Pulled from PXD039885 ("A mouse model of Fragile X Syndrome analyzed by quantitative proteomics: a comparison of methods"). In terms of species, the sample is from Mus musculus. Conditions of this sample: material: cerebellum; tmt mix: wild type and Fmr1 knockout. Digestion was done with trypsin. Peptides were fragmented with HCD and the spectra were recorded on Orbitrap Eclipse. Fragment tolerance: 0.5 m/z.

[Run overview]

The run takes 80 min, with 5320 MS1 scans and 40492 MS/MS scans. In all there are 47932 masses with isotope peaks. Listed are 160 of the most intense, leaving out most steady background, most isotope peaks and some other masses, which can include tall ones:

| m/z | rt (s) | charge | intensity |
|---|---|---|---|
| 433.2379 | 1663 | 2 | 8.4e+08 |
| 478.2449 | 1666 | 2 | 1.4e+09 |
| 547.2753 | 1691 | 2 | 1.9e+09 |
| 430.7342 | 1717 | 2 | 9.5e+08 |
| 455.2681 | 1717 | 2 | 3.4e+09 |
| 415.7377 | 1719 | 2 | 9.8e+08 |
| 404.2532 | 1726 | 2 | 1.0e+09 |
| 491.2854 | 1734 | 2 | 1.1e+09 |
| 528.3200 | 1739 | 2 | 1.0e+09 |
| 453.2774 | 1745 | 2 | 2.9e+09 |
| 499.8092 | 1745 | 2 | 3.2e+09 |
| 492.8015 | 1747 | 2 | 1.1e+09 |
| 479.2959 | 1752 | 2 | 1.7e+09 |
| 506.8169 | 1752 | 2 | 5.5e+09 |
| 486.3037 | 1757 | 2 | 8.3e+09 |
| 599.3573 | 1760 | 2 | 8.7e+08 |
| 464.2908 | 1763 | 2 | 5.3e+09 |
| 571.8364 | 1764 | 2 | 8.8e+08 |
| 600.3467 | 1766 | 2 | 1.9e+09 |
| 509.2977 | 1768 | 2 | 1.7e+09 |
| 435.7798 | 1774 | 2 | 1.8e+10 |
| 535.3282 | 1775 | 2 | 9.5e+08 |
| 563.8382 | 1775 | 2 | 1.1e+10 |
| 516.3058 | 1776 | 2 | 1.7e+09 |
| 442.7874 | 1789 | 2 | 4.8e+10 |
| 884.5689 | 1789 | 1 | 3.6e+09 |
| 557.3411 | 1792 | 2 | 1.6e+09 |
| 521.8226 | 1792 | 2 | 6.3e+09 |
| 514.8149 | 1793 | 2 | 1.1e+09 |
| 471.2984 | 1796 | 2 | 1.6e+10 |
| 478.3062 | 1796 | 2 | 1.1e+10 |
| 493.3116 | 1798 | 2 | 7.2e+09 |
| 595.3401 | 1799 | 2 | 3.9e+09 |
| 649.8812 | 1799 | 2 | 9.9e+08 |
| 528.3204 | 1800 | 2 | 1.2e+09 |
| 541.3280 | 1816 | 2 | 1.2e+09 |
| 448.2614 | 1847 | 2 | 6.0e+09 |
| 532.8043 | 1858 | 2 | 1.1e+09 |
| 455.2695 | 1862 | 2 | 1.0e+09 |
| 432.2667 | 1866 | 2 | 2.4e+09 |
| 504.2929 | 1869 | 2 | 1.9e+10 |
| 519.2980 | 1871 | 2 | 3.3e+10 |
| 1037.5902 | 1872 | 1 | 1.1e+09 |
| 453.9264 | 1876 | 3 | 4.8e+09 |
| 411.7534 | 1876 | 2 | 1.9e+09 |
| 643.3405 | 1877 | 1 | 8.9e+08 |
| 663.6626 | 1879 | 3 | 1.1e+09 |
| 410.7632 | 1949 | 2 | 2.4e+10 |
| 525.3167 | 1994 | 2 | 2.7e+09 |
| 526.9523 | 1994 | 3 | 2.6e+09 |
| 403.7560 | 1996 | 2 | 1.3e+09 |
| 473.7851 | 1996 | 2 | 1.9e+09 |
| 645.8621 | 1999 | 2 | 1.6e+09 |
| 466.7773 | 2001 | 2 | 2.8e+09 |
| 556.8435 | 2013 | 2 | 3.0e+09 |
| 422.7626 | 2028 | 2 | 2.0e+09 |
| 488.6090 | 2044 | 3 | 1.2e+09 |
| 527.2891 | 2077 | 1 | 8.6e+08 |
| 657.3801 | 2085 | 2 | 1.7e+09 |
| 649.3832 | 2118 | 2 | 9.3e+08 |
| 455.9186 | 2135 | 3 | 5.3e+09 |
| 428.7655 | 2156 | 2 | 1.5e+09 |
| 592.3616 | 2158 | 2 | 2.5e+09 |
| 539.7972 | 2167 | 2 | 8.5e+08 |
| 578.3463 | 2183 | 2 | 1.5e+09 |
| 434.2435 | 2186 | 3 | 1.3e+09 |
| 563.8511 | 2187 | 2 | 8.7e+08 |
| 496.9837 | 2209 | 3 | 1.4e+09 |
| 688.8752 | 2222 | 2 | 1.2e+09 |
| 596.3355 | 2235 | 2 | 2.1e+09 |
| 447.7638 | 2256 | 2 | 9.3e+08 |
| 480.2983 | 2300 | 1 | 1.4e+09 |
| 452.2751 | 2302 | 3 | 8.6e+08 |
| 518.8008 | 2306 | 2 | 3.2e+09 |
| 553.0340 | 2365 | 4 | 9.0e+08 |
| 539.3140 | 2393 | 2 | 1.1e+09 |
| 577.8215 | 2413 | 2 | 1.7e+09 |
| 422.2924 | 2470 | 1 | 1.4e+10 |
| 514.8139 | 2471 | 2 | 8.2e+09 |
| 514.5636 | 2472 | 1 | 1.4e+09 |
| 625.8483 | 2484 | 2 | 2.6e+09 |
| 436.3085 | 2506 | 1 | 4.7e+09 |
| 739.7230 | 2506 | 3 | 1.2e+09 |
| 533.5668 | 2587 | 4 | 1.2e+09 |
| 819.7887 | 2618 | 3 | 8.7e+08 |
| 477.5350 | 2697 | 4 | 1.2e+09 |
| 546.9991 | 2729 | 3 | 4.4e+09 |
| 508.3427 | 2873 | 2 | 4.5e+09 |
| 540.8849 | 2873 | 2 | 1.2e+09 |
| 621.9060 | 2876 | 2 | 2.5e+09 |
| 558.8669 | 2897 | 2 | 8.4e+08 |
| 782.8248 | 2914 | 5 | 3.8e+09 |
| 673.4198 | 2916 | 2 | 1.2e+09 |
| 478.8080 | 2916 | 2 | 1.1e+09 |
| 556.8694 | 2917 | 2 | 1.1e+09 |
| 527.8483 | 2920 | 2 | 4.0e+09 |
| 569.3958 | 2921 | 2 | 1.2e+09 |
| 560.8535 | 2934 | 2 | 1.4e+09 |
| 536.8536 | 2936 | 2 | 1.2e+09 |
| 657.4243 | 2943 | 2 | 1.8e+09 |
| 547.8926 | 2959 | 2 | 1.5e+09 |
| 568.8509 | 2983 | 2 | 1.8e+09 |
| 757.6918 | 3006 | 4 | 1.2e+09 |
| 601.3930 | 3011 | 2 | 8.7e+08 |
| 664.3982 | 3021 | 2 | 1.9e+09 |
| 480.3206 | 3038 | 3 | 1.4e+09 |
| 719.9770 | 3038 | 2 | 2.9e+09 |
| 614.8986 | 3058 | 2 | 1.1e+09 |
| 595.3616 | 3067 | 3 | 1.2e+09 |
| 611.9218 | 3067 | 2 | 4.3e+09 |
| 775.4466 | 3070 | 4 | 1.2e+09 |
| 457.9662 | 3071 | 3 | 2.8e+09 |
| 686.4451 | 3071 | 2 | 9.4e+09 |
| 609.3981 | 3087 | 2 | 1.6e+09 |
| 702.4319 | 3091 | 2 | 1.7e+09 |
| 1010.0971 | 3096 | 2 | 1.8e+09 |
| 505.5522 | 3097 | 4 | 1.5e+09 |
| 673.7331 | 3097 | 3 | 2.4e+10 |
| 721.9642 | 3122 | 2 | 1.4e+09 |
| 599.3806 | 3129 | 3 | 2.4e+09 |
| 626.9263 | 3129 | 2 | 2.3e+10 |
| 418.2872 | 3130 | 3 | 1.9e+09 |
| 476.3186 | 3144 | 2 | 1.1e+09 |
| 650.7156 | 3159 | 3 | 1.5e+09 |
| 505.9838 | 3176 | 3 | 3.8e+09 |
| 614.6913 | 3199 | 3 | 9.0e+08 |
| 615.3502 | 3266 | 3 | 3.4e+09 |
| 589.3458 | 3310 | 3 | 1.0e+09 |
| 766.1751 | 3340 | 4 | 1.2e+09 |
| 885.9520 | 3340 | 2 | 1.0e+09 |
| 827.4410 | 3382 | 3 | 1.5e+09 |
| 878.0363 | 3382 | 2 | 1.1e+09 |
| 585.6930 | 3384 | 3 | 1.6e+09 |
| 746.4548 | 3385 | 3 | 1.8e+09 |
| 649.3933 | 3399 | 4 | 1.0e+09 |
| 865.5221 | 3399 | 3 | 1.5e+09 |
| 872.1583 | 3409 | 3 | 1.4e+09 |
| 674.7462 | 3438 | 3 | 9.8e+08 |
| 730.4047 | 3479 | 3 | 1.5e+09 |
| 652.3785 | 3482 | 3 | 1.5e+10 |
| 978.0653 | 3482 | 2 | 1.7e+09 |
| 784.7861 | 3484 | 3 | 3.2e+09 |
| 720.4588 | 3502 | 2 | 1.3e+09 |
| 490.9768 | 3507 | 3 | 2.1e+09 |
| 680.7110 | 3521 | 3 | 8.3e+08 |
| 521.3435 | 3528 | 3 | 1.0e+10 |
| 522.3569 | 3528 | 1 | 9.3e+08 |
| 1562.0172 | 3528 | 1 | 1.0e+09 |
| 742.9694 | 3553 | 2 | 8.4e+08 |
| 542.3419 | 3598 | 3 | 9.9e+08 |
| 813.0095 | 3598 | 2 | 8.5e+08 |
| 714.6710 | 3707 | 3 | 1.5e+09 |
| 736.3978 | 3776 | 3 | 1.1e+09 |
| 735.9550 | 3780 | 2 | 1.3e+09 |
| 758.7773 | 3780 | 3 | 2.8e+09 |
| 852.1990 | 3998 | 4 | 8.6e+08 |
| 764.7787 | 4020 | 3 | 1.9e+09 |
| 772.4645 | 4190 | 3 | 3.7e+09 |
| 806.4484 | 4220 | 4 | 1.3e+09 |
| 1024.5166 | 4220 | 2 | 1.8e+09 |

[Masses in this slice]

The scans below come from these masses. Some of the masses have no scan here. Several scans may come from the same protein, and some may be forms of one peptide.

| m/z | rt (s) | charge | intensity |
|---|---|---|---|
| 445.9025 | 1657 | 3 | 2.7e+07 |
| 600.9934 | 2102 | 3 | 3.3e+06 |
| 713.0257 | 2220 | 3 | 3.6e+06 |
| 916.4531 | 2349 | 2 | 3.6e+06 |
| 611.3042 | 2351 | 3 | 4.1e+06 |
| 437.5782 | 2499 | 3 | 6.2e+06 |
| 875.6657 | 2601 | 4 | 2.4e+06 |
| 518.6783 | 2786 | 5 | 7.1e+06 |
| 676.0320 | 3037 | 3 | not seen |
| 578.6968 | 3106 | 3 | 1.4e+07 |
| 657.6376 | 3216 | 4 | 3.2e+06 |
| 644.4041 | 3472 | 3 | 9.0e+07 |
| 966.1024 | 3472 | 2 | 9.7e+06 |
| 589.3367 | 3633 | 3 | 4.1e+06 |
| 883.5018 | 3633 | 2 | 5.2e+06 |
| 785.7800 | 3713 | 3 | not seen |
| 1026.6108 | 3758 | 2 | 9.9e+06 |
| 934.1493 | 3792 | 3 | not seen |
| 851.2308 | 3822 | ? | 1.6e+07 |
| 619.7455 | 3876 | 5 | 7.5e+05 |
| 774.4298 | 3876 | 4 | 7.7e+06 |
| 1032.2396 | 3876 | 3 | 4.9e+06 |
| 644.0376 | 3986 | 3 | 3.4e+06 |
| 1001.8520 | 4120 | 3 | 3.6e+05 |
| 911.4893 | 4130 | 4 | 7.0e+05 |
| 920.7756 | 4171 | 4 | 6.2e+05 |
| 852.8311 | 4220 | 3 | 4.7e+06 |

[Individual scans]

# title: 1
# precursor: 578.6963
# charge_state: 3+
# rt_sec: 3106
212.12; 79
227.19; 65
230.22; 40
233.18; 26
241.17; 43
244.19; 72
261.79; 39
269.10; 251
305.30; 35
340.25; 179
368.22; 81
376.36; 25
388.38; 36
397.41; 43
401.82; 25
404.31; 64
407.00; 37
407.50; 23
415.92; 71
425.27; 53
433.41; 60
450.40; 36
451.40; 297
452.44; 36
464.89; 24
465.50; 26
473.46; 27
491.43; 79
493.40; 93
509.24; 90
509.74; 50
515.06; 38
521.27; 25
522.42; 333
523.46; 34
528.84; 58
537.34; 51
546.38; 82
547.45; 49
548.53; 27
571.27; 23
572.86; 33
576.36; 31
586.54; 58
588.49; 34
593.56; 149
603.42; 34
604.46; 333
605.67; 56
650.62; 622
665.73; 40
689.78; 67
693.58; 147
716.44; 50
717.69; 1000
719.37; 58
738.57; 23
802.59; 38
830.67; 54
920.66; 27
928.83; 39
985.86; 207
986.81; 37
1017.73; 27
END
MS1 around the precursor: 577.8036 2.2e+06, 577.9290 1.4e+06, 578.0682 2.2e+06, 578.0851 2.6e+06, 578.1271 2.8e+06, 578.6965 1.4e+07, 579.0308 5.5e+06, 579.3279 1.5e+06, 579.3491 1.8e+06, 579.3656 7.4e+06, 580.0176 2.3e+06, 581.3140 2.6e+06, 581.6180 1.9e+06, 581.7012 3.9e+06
Candidate: [+304.2071]-VSLLPGGGVGAAK[+304.2071] (confidence 0.99)
From: Rho guanine nucleotide exchange factor 11 (Arhgef11, Q68FM7)
Annotated peaks: 376.36 -> a1; 451.40 -> y1; 452.44 -> y1 iso1; 491.43 -> b2; 493.40 -> b8²⁺; 509.24 -> y9²⁺; 522.42 -> y2; 523.46 -> y2 iso1; 586.54 -> b3-H2O; 593.56 -> y3; 604.46 -> b3; 650.62 -> y4; 717.69 -> b4; 920.66 -> y8; 928.83 -> b7; 985.86 -> b8; 986.81 -> b8 iso1; 1017.73 -> y9

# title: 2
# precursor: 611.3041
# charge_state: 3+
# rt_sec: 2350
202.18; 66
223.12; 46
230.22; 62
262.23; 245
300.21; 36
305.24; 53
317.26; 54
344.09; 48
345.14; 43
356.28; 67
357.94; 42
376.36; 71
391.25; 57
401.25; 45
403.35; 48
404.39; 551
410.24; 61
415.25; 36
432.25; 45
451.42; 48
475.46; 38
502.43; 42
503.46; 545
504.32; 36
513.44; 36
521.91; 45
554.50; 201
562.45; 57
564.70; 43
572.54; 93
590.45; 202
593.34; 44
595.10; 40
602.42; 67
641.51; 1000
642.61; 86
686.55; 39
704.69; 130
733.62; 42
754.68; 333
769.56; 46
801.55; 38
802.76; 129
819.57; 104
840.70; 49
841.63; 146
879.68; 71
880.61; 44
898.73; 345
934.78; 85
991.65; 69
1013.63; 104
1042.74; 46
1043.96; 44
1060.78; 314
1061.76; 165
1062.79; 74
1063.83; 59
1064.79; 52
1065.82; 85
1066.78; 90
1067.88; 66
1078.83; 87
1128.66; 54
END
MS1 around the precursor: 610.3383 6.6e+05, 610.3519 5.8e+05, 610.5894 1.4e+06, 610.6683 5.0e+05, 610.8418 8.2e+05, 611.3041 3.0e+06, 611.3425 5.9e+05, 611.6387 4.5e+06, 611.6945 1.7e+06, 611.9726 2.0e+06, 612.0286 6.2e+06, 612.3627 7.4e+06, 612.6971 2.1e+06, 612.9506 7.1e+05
Candidate: [+304.2071]-VVSNDDGSISYESR (confidence 0.99)
From: Protein strawberry notch homolog 1 (Sbno1, Q689Z5)
Annotated peaks: 262.23 -> y2; 391.25 -> y3; 404.39 -> b1; 475.46 -> a2; 503.46 -> b2; 504.32 -> b2 iso1; 554.50 -> y4; 572.54 -> b3-H2O; 590.45 -> b3; 641.51 -> y5; 642.61 -> y5 iso1; 686.55 -> b4-H2O; 704.69 -> b4; 754.68 -> y6; 801.55 -> b5-H2O; 802.76 -> b5-NH3; 819.57 -> b5; 841.63 -> y7; 898.73 -> y8; 934.78 -> b6; 991.65 -> b7; 1013.63 -> y9; 1060.78 -> b8-H2O; 1061.76 -> b8-H2O iso1; 1078.83 -> b8; 1128.66 -> y10

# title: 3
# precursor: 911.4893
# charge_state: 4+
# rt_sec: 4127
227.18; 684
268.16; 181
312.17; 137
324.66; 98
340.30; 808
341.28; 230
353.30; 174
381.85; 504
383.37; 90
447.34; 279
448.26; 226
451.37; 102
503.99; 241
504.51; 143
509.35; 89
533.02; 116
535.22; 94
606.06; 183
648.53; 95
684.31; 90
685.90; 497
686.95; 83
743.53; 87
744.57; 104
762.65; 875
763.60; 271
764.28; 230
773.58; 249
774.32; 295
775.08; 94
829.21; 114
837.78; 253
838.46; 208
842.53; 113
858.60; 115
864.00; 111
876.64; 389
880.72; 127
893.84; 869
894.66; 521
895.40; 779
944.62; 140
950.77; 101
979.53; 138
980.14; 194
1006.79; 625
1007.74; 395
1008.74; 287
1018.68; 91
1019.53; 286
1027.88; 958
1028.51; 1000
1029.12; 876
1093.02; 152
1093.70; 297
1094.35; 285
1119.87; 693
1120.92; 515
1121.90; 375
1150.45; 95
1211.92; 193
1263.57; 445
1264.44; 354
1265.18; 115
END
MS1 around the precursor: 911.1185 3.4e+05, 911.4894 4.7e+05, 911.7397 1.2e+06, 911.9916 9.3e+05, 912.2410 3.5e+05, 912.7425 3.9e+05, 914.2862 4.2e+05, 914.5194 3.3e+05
Candidate: [+304.2071]-ETLNMLLPEIMPGLIQGYDNSESSVRK[+304.2071] (confidence 0.99)
From: CLIP-associating protein 2 (Clasp2, Q8BRT1)
Annotated peaks: 451.37 -> y1; 606.06 -> y8²⁺; 648.53 -> b3; 744.57 -> b4-H2O; 762.65 -> b4; 763.60 -> b4 iso1; 773.58 -> y11²⁺; 837.78 -> y12²⁺; 842.53 -> y20³⁺; 876.64 -> b5-NH3; 880.72 -> y5; 893.84 -> b5 or y13²⁺; 950.77 -> y14²⁺; 1006.79 -> b6; 1007.74 -> b6 iso1; 1027.88 -> y16²⁺; 1119.87 -> b7; 1120.92 -> b7 iso1

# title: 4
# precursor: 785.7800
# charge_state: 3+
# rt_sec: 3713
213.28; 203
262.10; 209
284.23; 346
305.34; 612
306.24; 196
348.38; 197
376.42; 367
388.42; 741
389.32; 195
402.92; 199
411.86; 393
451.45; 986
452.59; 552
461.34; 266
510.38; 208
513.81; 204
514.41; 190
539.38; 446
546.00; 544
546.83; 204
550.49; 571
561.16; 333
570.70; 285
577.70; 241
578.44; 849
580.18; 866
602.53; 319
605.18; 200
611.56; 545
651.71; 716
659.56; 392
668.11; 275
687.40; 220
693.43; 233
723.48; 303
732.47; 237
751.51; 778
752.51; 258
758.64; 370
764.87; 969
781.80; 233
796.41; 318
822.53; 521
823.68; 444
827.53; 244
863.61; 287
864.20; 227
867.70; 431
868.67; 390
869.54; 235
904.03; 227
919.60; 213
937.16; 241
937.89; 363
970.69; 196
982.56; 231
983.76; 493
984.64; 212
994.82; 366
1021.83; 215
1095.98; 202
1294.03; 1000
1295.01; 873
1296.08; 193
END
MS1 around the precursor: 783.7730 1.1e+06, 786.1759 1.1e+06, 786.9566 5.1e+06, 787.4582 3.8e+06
Candidate: [+304.2071]-DM[+15.9949]GVIFHTIEQLTVK[+304.2071] (confidence 0.99)
From: Rho guanine nucleotide exchange factor 11 (Arhgef11, Q68FM7)
Annotated peaks: 451.45 -> y1; 539.38 -> a2; 550.49 -> y2; 561.16 -> b7²⁺; 578.44 -> y12³⁺; 611.56 -> b8²⁺; 651.71 -> y3; 668.11 -> b9²⁺; 687.40 -> y9²⁺; 723.48 -> b4; 732.47 -> b10²⁺; 764.87 -> y4; 796.41 -> b11²⁺; 983.76 -> b6; 984.64 -> b6 iso1; 1021.83 -> y6

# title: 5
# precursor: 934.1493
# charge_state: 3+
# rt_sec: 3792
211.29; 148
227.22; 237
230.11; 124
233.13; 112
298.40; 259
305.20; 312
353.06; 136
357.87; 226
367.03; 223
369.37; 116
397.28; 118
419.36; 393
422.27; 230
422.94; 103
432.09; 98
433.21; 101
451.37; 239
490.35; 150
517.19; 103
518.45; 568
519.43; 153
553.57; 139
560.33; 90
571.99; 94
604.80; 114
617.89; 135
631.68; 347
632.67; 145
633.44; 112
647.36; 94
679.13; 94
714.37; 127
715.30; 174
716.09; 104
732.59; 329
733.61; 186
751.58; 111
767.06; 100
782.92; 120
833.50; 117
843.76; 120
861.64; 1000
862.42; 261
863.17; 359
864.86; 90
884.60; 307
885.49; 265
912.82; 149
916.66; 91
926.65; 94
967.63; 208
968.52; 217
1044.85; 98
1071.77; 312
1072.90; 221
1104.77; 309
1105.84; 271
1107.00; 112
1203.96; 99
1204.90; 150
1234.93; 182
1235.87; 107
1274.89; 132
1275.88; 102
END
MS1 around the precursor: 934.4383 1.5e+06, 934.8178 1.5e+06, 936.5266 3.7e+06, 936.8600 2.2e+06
Candidate: [+304.2071]-NVITEPIYPEAVHM[+15.9949]FAVNMFR isolated at M+2 (confidence 0.85) / [+304.2071]-NVITEPIYPEAVHMFAVNM[+15.9949]FR isolated at M+2 (confidence 0.10) / [+304.2071]-NVITEPIYPEAVHM[+15.9949]FAVN[+0.9840]MFR isolated at M+1 (confidence 0.05)
From: Serine/threonine-protein phosphatase 2A 56 kDa regulatory subunit gamma isoform (Ppp2r5c, Q60996)
Annotated peaks (first sequence): 227.22 -> y3²⁺; 369.37 -> y6²⁺; 419.36 -> b1; 490.35 -> y12³⁺ or a2; 518.45 -> b2; 519.43 -> b2 iso1; 631.68 -> b3; 632.67 -> b3 iso1; 732.59 -> b4; 733.61 -> b4 iso1; 782.92 -> y13²⁺; 861.64 -> b5; 864.86 -> y14²⁺; 884.60 -> y7; 1071.77 -> b7; 1072.90 -> b7 iso1; 1234.93 -> b8; 1235.87 -> b8 iso1

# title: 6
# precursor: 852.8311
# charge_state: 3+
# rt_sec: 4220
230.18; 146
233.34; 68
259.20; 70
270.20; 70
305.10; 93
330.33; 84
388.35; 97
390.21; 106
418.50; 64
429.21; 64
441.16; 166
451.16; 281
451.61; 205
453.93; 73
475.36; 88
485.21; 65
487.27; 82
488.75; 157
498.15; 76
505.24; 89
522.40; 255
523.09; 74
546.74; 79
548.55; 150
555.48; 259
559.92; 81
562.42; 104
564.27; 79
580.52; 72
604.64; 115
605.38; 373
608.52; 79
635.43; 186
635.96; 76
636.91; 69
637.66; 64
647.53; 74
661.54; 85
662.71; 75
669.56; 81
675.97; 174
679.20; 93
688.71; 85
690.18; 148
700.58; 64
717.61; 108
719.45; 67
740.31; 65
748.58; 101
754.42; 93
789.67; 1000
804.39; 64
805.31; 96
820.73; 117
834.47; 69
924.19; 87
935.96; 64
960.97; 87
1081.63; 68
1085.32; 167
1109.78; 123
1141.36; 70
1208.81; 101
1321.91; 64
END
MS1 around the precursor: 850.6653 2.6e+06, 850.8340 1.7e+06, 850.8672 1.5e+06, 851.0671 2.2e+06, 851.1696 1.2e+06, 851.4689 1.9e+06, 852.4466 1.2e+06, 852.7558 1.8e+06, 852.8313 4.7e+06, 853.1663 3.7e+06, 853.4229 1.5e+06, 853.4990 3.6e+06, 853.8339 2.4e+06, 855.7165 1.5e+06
Candidate: [+304.2071]-M[+15.9949]QSLTLDVLGTSELLLAK[+304.2071] (confidence 0.90)
From: Arf-GAP with SH3 domain, ANK repeat and PH domain-containing protein 2 (Asap2, Q7SIG6)
Annotated peaks: 451.16 -> y1; 522.40 -> y2; 555.48 -> b7²⁺; 562.42 -> b2-H2O; 580.52 -> b2; 635.43 -> y3; 661.54 -> b9²⁺; 690.18 -> b10²⁺; 748.58 -> y4; 1081.63 -> a7; 1109.78 -> b7; 1208.81 -> b8; 1321.91 -> b9

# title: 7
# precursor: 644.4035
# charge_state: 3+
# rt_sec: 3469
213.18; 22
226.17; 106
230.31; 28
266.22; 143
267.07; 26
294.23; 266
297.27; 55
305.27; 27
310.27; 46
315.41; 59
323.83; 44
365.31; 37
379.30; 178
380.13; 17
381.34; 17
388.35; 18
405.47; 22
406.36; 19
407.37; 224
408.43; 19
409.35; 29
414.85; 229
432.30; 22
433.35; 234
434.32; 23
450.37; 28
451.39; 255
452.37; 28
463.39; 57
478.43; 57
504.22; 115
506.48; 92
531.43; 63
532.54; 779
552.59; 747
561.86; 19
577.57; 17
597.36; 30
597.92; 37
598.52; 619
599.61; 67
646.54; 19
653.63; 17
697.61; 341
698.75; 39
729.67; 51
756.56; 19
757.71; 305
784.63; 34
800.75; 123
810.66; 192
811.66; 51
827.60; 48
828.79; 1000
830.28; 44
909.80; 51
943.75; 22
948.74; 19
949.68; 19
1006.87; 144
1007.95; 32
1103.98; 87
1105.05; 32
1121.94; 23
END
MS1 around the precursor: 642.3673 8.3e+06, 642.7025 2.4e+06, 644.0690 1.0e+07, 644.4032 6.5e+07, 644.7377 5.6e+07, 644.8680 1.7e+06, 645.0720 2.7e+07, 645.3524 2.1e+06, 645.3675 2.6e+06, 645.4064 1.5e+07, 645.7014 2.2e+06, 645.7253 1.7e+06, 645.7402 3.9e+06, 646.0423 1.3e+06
Candidate: [+304.2071]-QVPQAPPVLVFK[+304.2071] (confidence 0.99)
From: Aspartate aminotransferase, cytoplasmic (Got1, P05201)
Annotated peaks: 379.30 -> b4²⁺; 405.47 -> a1; 414.85 -> b5²⁺; 433.35 -> b1; 434.32 -> b1 iso1; 451.39 -> y1; 452.37 -> y1 iso1; 463.39 -> b6²⁺; 504.22 -> y6²⁺; 532.54 -> b2; 552.59 -> y7²⁺; 598.52 -> y2; 599.61 -> y2 iso1; 697.61 -> y3; 698.75 -> y3 iso1; 729.67 -> a4; 757.71 -> b4; 800.75 -> a5; 810.66 -> y4; 828.79 -> b5; 909.80 -> y5; 1006.87 -> y6; 1007.95 -> y6 iso1; 1103.98 -> y7; 1105.05 -> y7 iso1; 1121.94 -> b8

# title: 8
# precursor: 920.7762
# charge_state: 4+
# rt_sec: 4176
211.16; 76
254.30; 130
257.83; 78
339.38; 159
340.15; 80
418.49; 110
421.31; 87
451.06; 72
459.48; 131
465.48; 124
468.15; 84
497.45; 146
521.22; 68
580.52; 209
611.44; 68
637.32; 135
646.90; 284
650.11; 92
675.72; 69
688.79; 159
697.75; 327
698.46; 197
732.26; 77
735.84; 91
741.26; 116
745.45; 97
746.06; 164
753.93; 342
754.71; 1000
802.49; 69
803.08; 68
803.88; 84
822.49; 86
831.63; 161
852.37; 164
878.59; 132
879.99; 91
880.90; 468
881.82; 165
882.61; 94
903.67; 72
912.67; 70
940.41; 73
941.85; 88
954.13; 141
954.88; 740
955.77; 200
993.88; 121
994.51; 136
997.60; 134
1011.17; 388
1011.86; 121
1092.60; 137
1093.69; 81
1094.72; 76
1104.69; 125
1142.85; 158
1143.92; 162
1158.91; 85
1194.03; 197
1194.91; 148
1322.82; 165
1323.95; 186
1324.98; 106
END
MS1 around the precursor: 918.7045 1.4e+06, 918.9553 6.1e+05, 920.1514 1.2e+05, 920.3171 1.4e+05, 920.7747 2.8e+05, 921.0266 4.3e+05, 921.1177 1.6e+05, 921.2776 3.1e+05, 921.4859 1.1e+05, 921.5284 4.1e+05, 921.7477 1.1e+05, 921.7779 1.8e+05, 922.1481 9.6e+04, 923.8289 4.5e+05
Candidate: [+304.2071]-LIDVK[+304.2071]DTLPVGFIPIQETVDTQEVVFR (confidence 0.99)
From: Multivesicular body subunit 12B (Mvb12b, Q6KAU4)
Annotated peaks: 418.49 -> b1; 421.31 -> y3; 497.45 -> y8²⁺; 697.75 -> b7²⁺; 753.93 -> b8²⁺; 852.37 -> b10²⁺; 878.59 -> y7; 880.90 -> b11²⁺; 993.88 -> y8; 1092.60 -> y9; 1093.69 -> y9 iso1; 1194.03 -> y10; 1322.82 -> y11

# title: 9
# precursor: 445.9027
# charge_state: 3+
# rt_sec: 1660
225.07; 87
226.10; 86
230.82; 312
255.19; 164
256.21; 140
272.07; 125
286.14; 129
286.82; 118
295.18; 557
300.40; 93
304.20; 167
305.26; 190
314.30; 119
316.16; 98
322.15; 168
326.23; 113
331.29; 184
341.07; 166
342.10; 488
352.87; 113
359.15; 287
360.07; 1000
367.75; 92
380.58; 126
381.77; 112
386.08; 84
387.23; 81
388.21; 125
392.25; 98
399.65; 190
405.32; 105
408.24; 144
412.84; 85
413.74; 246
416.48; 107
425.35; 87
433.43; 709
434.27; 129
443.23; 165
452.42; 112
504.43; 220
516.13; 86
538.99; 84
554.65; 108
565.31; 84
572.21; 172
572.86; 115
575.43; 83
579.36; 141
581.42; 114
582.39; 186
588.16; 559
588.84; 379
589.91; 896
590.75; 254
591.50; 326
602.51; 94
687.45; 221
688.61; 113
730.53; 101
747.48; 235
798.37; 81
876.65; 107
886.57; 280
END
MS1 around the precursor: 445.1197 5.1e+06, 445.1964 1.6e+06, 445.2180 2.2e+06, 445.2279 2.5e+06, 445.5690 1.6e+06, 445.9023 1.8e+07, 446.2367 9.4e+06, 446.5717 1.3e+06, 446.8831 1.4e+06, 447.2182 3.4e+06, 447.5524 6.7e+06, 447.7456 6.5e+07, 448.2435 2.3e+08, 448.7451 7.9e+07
Candidate: [+304.2071]-QAQDEERR (confidence 0.99)
From: Arf-GAP with SH3 domain, ANK repeat and PH domain-containing protein 2 (Asap2, Q7SIG6)
Annotated peaks: 230.82 -> y3²⁺; 295.18 -> y4²⁺; 331.29 -> y2; 352.87 -> y5²⁺; 405.32 -> a1; 433.43 -> b1; 434.27 -> b1 iso1; 452.42 -> y7²⁺; 504.43 -> b2; 581.42 -> b7²⁺; 747.48 -> b4; 876.65 -> b5

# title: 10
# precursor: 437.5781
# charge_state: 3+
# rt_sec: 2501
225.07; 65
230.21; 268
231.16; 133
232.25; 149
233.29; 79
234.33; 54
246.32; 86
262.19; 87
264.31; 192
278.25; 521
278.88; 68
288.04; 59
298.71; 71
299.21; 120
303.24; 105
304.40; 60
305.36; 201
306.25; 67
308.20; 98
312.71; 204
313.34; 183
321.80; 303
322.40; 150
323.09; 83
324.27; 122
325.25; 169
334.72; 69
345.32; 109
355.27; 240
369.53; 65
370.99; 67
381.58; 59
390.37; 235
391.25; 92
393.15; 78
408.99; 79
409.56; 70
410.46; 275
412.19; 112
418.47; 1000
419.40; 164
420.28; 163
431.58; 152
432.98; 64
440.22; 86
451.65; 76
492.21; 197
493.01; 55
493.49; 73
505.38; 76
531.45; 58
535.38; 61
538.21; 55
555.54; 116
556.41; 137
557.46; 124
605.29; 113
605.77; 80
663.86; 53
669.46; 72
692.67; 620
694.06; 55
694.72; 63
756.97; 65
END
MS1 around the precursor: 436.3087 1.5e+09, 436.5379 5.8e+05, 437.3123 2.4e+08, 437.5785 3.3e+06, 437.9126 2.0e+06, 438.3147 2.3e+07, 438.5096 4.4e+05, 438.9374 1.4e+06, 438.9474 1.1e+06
Candidate: [+304.2071]-LHSLFM[+15.9949]SR (confidence 0.95)
From: SEC23-interacting protein (Sec23ip, Q6NZC7)
Annotated peaks: 262.19 -> y2; 278.25 -> b2²⁺; 321.80 -> b3²⁺; 390.37 -> a1; 418.47 -> b1; 419.40 -> b1 iso1; 555.54 -> b2; 556.41 -> y4; 669.46 -> y5

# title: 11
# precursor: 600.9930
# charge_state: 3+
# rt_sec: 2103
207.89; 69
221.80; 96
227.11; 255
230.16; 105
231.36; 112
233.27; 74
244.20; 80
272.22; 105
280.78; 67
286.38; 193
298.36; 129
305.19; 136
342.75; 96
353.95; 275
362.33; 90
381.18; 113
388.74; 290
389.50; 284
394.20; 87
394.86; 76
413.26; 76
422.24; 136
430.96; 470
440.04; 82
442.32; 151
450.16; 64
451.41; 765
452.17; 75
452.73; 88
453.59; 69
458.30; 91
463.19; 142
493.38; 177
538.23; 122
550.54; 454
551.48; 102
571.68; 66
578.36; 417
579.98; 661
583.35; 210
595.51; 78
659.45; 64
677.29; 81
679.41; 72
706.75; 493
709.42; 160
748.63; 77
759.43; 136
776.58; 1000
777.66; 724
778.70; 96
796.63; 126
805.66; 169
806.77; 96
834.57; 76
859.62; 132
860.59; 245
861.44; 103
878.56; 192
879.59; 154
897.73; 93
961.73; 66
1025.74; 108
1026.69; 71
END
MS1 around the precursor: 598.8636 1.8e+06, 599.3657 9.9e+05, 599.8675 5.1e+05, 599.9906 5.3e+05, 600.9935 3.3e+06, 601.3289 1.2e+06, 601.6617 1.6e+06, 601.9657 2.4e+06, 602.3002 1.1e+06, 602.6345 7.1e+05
Candidate: [+304.2071]-GTDQATM[+15.9949]PEVK[+304.2071] (confidence 0.99)
From: Multivesicular body subunit 12B (Mvb12b, Q6KAU4)
Annotated peaks: 362.33 -> b1; 430.96 -> b6-H2O²⁺; 440.04 -> b6²⁺; 451.41 -> y1; 463.19 -> b2; 550.54 -> y2; 551.48 -> y2 iso1; 578.36 -> b3; 679.41 -> y3; 706.75 -> b4; 776.58 -> y4; 878.56 -> b6; 1025.74 -> b7; 1026.69 -> b7 iso1

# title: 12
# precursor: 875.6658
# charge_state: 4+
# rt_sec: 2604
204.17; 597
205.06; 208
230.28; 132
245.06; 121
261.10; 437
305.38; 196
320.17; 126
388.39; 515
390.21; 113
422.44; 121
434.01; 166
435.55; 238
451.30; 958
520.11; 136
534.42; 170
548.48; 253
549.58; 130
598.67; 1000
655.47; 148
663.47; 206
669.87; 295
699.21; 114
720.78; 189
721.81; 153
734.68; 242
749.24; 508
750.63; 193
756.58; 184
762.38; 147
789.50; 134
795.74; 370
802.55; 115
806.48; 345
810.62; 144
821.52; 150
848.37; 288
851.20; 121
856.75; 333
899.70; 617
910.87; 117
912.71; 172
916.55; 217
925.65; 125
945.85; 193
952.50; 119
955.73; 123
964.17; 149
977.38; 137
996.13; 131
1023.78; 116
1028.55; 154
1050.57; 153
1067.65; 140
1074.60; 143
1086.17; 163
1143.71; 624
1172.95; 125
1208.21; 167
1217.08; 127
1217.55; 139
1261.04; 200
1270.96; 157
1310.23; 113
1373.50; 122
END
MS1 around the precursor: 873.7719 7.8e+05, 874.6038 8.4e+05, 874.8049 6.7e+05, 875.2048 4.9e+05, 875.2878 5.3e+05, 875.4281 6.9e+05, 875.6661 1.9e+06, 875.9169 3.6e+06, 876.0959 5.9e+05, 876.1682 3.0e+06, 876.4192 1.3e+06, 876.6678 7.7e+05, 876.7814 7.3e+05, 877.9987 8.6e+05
Candidate: [+42.0106]-AM[+15.9949]GDDK[+304.2071]SFDDEESVDGNRPSSAASAFK[+304.2071] (confidence 0.99)
From: Isoform 3 of CLIP-associating protein 2 (Clasp2, Q8BRT1-6)
Annotated peaks: 261.10 -> b2; 451.30 -> y1; 534.42 -> b7²⁺; 548.48 -> b5; 598.67 -> y2; 720.78 -> y11²⁺; 749.24 -> y12²⁺; 756.58 -> y4; 806.48 -> y13²⁺; 899.70 -> y15²⁺; 964.17 -> y16²⁺; 1028.55 -> y17²⁺; 1050.57 -> b7-NH3; 1067.65 -> b7; 1086.17 -> y18²⁺; 1143.71 -> y19²⁺; 1217.55 -> y20²⁺; 1261.04 -> y21²⁺

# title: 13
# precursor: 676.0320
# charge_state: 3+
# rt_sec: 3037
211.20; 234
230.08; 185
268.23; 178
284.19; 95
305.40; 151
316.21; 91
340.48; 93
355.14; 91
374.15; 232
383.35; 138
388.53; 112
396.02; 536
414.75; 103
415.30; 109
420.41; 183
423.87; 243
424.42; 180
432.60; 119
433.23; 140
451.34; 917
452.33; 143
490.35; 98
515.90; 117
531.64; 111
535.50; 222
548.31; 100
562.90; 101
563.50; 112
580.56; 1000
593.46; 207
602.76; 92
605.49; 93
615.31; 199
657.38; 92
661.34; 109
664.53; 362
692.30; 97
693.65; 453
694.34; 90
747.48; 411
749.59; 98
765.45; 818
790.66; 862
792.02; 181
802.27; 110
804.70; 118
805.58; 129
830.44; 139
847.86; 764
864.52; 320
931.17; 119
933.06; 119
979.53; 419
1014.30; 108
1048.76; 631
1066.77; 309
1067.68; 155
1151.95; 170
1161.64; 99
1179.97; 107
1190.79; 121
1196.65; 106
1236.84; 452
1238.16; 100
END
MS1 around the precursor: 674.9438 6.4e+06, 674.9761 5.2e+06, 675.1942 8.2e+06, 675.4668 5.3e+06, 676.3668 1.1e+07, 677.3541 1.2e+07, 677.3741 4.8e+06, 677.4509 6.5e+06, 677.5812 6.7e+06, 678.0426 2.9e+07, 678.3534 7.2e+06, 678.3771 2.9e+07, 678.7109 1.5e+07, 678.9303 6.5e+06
Candidate: [+304.2071]-DDETVDSLGPLEK[+304.2071] (confidence 0.99)
From: Cell division cycle protein 23 homolog (Cdc23, Q8BGZ4)
Annotated peaks: 396.02 -> y4²⁺; 420.41 -> b1; 451.34 -> y1; 452.33 -> y1 iso1; 490.35 -> b6²⁺; 535.50 -> b2; 563.50 -> y2-NH3; 580.56 -> y2; 664.53 -> b3; 693.65 -> y3; 747.48 -> b4-H2O; 765.45 -> b4; 790.66 -> y4; 847.86 -> y5; 864.52 -> b5; 979.53 -> b6; 1066.77 -> b7; 1067.68 -> b7 iso1; 1236.84 -> b9

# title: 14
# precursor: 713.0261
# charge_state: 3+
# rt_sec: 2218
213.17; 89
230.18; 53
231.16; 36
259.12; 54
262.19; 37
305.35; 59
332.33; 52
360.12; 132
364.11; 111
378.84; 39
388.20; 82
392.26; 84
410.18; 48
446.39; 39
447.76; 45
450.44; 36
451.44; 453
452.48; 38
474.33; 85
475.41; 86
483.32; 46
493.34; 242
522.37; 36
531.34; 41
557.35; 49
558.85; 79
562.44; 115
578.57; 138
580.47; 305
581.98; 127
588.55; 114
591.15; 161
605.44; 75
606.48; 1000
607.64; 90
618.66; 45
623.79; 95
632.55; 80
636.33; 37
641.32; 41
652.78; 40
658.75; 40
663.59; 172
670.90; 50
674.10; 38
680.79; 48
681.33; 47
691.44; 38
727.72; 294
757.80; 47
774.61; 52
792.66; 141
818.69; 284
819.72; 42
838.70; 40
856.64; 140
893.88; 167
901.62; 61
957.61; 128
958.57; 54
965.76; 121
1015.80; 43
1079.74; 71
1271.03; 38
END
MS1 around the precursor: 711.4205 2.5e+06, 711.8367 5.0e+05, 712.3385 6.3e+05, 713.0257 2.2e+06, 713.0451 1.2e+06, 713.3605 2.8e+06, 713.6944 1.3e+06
Candidate: [+304.2071]-STLPDM[+15.9949]NTTEM[+15.9949]EK[+304.2071] (confidence 0.99)
From: TBC1 domain family member 4 (Tbc1d4, Q8BYJ6)
Annotated peaks: 392.26 -> b1; 451.44 -> y1; 452.48 -> y1 iso1; 474.33 -> b6-H2O²⁺; 475.41 -> b2-H2O; 483.32 -> b6²⁺; 493.34 -> b2; 531.34 -> b7-H2O²⁺; 562.44 -> y2-H2O; 578.57 -> a3 or y7-NH3²⁺; 580.47 -> y2; 581.98 -> b8-H2O²⁺; 588.55 -> b3-H2O; 591.15 -> b8²⁺; 606.48 -> b3; 607.64 -> b3 iso1; 632.55 -> b9-H2O²⁺; 727.72 -> y3; 818.69 -> b5; 819.72 -> b5 iso1; 856.64 -> y4; 957.61 -> y5; 958.57 -> y5 iso1; 965.76 -> b6; 1079.74 -> b7

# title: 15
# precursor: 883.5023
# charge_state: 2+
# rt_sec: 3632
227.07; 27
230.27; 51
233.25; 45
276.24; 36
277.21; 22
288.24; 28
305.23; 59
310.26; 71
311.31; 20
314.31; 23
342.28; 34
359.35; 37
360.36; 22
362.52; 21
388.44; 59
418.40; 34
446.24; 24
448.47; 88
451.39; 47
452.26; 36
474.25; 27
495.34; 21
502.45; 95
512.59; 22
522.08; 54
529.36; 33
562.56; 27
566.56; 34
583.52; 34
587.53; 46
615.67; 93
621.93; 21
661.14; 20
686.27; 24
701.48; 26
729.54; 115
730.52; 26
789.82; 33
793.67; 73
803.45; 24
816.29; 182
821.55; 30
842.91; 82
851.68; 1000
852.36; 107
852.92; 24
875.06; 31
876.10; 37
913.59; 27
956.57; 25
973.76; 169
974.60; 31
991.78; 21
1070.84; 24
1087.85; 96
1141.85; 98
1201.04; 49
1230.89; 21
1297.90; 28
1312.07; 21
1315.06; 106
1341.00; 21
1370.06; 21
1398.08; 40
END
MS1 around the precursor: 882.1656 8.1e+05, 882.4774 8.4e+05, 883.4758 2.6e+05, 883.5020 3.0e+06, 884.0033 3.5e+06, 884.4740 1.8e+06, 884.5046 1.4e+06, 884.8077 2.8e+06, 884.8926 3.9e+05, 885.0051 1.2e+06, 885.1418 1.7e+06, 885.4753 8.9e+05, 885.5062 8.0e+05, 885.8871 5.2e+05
Candidate: [+304.2071]-M[+15.9949]NLNPSFLGIALR (confidence 0.99)
From: Polyisoprenoid diphosphate/phosphate phosphohydrolase PLPP6 (Plpp6, Q9D4F2)
Annotated peaks: 288.24 -> y2; 359.35 -> y3; 512.59 -> y5-NH3; 529.36 -> y5; 566.56 -> b2; 789.82 -> y7; 793.67 -> b4; 973.76 -> y9; 974.60 -> y9 iso1; 1070.84 -> y10-NH3; 1087.85 -> y10; 1201.04 -> y11; 1297.90 -> y12-NH3; 1315.06 -> y12

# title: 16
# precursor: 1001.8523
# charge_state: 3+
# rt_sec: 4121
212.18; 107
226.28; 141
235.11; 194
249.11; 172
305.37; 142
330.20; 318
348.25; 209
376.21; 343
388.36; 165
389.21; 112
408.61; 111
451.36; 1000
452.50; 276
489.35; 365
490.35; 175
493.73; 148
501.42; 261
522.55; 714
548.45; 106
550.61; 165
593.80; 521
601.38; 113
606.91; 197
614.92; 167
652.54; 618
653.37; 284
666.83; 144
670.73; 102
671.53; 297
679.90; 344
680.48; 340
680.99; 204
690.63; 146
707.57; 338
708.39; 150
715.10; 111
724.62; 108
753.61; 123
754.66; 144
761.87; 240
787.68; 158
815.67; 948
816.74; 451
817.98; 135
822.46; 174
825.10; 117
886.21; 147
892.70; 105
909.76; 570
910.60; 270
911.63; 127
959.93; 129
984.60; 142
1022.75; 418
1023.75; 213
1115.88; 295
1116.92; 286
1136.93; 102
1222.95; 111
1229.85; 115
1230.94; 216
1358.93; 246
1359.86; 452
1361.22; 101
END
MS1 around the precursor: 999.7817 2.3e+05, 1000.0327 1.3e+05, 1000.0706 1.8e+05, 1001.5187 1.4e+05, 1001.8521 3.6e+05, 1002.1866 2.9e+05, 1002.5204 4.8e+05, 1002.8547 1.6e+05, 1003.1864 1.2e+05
Candidate: [+304.2071]-ALYYWNNEYIM[+15.9949]SLISDNAAK[+304.2071] (confidence 0.99)
From: Serine/threonine-protein phosphatase 2A 56 kDa regulatory subunit gamma isoform (Ppp2r5c, Q60996)
Annotated peaks: 376.21 -> b1; 451.36 -> y1; 452.50 -> y1 iso1; 489.35 -> b2; 522.55 -> y2; 593.80 -> y3; 652.54 -> b3; 653.37 -> b3 iso1; 690.63 -> y4-NH3; 707.57 -> y4; 708.39 -> y4 iso1; 787.68 -> a4; 815.67 -> b4; 816.74 -> b4 iso1; 822.46 -> y5; 892.70 -> y6-NH3; 909.76 -> y6; 910.60 -> y6 iso1; 1022.75 -> y7; 1023.75 -> y7 iso1; 1115.88 -> b6; 1222.95 -> y9; 1229.85 -> b7; 1358.93 -> b8

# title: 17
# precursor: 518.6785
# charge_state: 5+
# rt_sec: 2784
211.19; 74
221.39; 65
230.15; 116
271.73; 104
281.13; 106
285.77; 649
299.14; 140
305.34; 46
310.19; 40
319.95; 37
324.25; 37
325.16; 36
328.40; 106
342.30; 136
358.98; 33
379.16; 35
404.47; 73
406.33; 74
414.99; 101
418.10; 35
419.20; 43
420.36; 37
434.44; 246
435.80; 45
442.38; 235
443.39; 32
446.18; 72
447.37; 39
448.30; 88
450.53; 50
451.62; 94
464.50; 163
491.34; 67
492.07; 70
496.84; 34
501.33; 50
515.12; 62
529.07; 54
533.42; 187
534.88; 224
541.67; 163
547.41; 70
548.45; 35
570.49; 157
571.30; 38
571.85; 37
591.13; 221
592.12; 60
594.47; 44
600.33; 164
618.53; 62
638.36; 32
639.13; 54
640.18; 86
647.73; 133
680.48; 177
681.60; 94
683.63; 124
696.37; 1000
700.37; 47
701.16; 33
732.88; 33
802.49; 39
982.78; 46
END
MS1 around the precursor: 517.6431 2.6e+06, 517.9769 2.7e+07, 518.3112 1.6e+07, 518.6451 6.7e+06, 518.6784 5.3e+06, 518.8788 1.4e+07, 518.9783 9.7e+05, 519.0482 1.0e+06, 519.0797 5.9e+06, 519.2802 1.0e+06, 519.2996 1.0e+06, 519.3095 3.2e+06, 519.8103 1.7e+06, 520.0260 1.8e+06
Candidate: [+304.2071]-VEFLPVHWHSALGGHATGVDR (confidence 0.98)
From: SEC23-interacting protein (Sec23ip, Q6NZC7)
Annotated peaks: 328.40 -> y10³⁺; 404.47 -> b1; 446.18 -> y4; 533.42 -> b2; 547.41 -> y5; 600.33 -> y6-H2O; 680.48 -> b3; 681.60 -> b3 iso1

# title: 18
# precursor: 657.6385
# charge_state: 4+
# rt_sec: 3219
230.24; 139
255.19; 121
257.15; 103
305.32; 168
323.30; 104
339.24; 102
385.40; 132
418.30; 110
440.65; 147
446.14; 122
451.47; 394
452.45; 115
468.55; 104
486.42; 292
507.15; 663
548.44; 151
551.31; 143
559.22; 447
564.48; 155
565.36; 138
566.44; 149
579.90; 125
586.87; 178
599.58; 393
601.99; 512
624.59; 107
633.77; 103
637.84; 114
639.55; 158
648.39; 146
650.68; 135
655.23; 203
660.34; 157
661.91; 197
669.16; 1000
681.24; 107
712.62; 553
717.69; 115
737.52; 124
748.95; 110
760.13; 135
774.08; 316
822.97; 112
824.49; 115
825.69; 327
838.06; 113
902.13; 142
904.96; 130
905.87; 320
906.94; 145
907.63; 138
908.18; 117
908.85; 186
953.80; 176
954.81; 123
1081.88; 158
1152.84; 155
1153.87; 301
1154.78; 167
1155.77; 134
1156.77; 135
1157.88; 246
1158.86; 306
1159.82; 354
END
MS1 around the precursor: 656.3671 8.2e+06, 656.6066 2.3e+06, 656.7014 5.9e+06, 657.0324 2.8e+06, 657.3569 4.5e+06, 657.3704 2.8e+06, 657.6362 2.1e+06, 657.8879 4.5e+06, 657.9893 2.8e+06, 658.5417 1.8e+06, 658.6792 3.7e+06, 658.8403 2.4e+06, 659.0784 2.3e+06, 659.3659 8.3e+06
Candidate: [+304.2071]-LENPADRVHPIQQILITLPR (confidence 0.99)
From: SLIT-ROBO Rho GTPase-activating protein 3 (Srgap3, Q812A2)
Annotated peaks: 385.40 -> y3; 486.42 -> y4; 559.22 -> b12³⁺; 599.58 -> y5; 601.99 -> b13³⁺; 669.16 -> b9²⁺; 712.62 -> y6; 717.69 -> b10²⁺; 774.08 -> b11²⁺; 825.69 -> y7; 838.06 -> b12²⁺; 902.13 -> b13²⁺; 953.80 -> y8; 954.81 -> y8 iso1; 1081.88 -> y9

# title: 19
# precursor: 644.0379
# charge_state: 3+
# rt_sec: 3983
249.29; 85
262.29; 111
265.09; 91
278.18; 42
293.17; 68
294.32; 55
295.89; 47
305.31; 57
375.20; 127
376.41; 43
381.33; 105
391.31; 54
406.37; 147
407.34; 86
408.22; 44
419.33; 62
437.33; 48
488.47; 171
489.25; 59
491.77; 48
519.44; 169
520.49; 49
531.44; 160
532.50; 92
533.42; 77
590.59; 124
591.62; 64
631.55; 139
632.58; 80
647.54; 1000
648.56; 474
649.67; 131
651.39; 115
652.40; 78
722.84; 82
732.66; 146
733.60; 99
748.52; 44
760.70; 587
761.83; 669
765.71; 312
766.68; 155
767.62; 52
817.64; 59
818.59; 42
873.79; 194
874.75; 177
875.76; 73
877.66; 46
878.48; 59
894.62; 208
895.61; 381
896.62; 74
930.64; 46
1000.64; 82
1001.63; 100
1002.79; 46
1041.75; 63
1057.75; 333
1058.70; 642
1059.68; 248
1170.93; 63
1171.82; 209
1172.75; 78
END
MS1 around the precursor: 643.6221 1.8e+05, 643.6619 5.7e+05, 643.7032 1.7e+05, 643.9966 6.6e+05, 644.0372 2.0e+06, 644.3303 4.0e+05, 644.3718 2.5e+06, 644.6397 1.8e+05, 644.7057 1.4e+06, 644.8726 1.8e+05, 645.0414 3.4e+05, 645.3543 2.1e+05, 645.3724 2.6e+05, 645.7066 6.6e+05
Candidate: [+304.2071]-TIAGIIYENYLLSR (confidence 0.99)
From: Protein strawberry notch homolog 1 (Sbno1, Q689Z5)
Annotated peaks: 262.29 -> y2; 375.20 -> y3; 406.37 -> b1; 488.47 -> y4; 519.44 -> b2; 520.49 -> b2 iso1; 590.59 -> b3; 591.62 -> b3 iso1; 631.55 -> b9-H2O²⁺; 647.54 -> b4; 648.56 -> b4 iso1; 651.39 -> y5; 732.66 -> a5; 748.52 -> y6-NH3; 760.70 -> b5; 765.71 -> y6; 766.68 -> y6 iso1; 873.79 -> b6; 894.62 -> y7; 1057.75 -> y8; 1170.93 -> y9

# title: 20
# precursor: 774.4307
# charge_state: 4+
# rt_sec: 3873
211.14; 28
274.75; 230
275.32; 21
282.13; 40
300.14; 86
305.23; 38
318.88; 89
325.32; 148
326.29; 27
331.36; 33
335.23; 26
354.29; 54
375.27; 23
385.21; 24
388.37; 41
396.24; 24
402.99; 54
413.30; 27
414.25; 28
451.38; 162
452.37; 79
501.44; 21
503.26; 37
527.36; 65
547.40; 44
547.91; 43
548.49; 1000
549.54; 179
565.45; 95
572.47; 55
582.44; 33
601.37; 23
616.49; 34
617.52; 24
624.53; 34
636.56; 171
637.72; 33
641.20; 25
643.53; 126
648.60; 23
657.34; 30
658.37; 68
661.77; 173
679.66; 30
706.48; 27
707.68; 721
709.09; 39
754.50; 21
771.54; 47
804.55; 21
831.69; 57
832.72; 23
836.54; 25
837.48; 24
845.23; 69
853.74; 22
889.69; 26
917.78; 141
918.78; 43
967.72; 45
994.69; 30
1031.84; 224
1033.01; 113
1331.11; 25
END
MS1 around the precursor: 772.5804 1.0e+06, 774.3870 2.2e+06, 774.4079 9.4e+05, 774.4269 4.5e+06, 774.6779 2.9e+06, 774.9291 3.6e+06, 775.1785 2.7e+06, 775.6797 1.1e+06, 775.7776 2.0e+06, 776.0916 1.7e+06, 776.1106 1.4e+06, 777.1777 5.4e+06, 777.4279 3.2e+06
Candidate: [+304.2071]-M[+15.9949]LAAPINPSDINMIQGNYGLLPK[+304.2071] (confidence 0.99)
From: Enoyl-[acyl-carrier-protein] reductase, mitochondrial (Mecr, Q9DCS3)
Annotated peaks: 274.75 -> y2²⁺; 318.88 -> b3²⁺; 451.38 -> y1; 547.40 -> b2-H2O; 548.49 -> y2; 549.54 -> y2 iso1; 565.45 -> b2; 636.56 -> b3; 637.72 -> b3 iso1; 643.53 -> y3-H2O; 661.77 -> y3; 707.68 -> b4; 804.55 -> b5; 831.69 -> y5; 832.72 -> y5 iso1; 845.23 -> b13²⁺; 917.78 -> b6; 918.78 -> b6 iso1; 994.69 -> y6; 1031.84 -> b7

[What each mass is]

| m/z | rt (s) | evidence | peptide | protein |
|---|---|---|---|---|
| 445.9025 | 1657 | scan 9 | [+304.2071]-QAQDEERR | Asap2 |
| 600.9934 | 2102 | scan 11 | [+304.2071]-GTDQATM[+15.9949]PEVK[+304.2071] | Mvb12b |
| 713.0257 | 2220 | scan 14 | [+304.2071]-STLPDM[+15.9949]NTTEM[+15.9949]EK[+304.2071] | Tbc1d4 |
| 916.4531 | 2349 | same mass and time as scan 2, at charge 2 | [+304.2071]-VVSNDDGSISYESR | Sbno1 |
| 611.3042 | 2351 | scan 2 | [+304.2071]-VVSNDDGSISYESR | Sbno1 |
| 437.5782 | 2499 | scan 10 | [+304.2071]-LHSLFM[+15.9949]SR | Sec23ip |
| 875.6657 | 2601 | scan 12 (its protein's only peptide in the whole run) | [+42.0106]-AM[+15.9949]GDDK[+304.2071]SFDDEESVDGNRPSSAASAFK[+304.2071] | Clasp2 (rests on one peptide) |
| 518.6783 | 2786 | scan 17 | [+304.2071]-VEFLPVHWHSALGGHATGVDR | Sec23ip |
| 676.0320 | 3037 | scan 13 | [+304.2071]-DDETVDSLGPLEK[+304.2071] | Cdc23 |
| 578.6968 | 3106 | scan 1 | [+304.2071]-VSLLPGGGVGAAK[+304.2071] | Arhgef11 |
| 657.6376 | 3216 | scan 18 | [+304.2071]-LENPADRVHPIQQILITLPR | Srgap3 |
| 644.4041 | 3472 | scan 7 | [+304.2071]-QVPQAPPVLVFK[+304.2071] | Got1 |
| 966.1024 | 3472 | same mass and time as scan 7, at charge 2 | [+304.2071]-QVPQAPPVLVFK[+304.2071] | Got1 |
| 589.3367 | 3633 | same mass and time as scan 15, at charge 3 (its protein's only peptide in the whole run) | [+304.2071]-M[+15.9949]NLNPSFLGIALR | Plpp6 (rests on one peptide) |
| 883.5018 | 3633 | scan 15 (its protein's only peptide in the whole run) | [+304.2071]-M[+15.9949]NLNPSFLGIALR | Plpp6 (rests on one peptide) |
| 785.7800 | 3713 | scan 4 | [+304.2071]-DM[+15.9949]GVIFHTIEQLTVK[+304.2071] | Arhgef11 |
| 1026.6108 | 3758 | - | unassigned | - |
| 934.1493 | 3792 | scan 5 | [+304.2071]-NVITEPIYPEAVHM[+15.9949]FAVNMFR isolated at M+2 (modification uncertain) | Ppp2r5c |
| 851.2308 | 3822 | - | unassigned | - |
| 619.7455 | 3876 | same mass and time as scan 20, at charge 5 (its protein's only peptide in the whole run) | [+304.2071]-M[+15.9949]LAAPINPSDINMIQGNYGLLPK[+304.2071] | Mecr (rests on one peptide) |
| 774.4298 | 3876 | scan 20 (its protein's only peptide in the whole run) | [+304.2071]-M[+15.9949]LAAPINPSDINMIQGNYGLLPK[+304.2071] | Mecr (rests on one peptide) |
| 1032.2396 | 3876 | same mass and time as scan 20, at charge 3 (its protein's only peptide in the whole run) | [+304.2071]-M[+15.9949]LAAPINPSDINMIQGNYGLLPK[+304.2071] | Mecr (rests on one peptide) |
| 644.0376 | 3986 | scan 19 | [+304.2071]-TIAGIIYENYLLSR | Sbno1 |
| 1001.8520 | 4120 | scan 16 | [+304.2071]-ALYYWNNEYIM[+15.9949]SLISDNAAK[+304.2071] | Ppp2r5c |
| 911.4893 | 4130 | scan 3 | [+304.2071]-ETLNMLLPEIMPGLIQGYDNSESSVRK[+304.2071] | Clasp2 |
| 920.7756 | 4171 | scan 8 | [+304.2071]-LIDVK[+304.2071]DTLPVGFIPIQETVDTQEVVFR | Mvb12b |
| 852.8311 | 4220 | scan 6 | [+304.2071]-M[+15.9949]QSLTLDVLGTSELLLAK[+304.2071] | Asap2 |

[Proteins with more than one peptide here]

- Scans 1 and 4: 2 peptides of Rho guanine nucleotide exchange factor 11 (Arhgef11, Q68FM7). These scans cover residues 1352-1364 and 1451-1465 of its 1552 residues.
- Scans 2 and 19: 2 peptides of Protein strawberry notch homolog 1 (Sbno1, Q689Z5). These scans cover residues 328-341 and 894-907 of its 1390 residues.
- Scans 5 and 16: 2 peptides of Serine/threonine-protein phosphatase 2A 56 kDa regulatory subunit gamma isoform (Ppp2r5c, Q60996). These scans cover residues 85-105 and 346-365 of its 524 residues.
- Scans 6 and 9: 2 peptides of Arf-GAP with SH3 domain, ANK repeat and PH domain-containing protein 2 (Asap2, Q7SIG6). These scans cover residues 257-264 and 476-493 of its 958 residues.
- Scans 8 and 11: 2 peptides of Multivesicular body subunit 12B (Mvb12b, Q6KAU4). These scans cover residues 24-34 and 114-140 of its 317 residues.
- Scans 10 and 17: 2 peptides of SEC23-interacting protein (Sec23ip, Q6NZC7). These scans cover residues 491-511 and 558-565 of its 998 residues.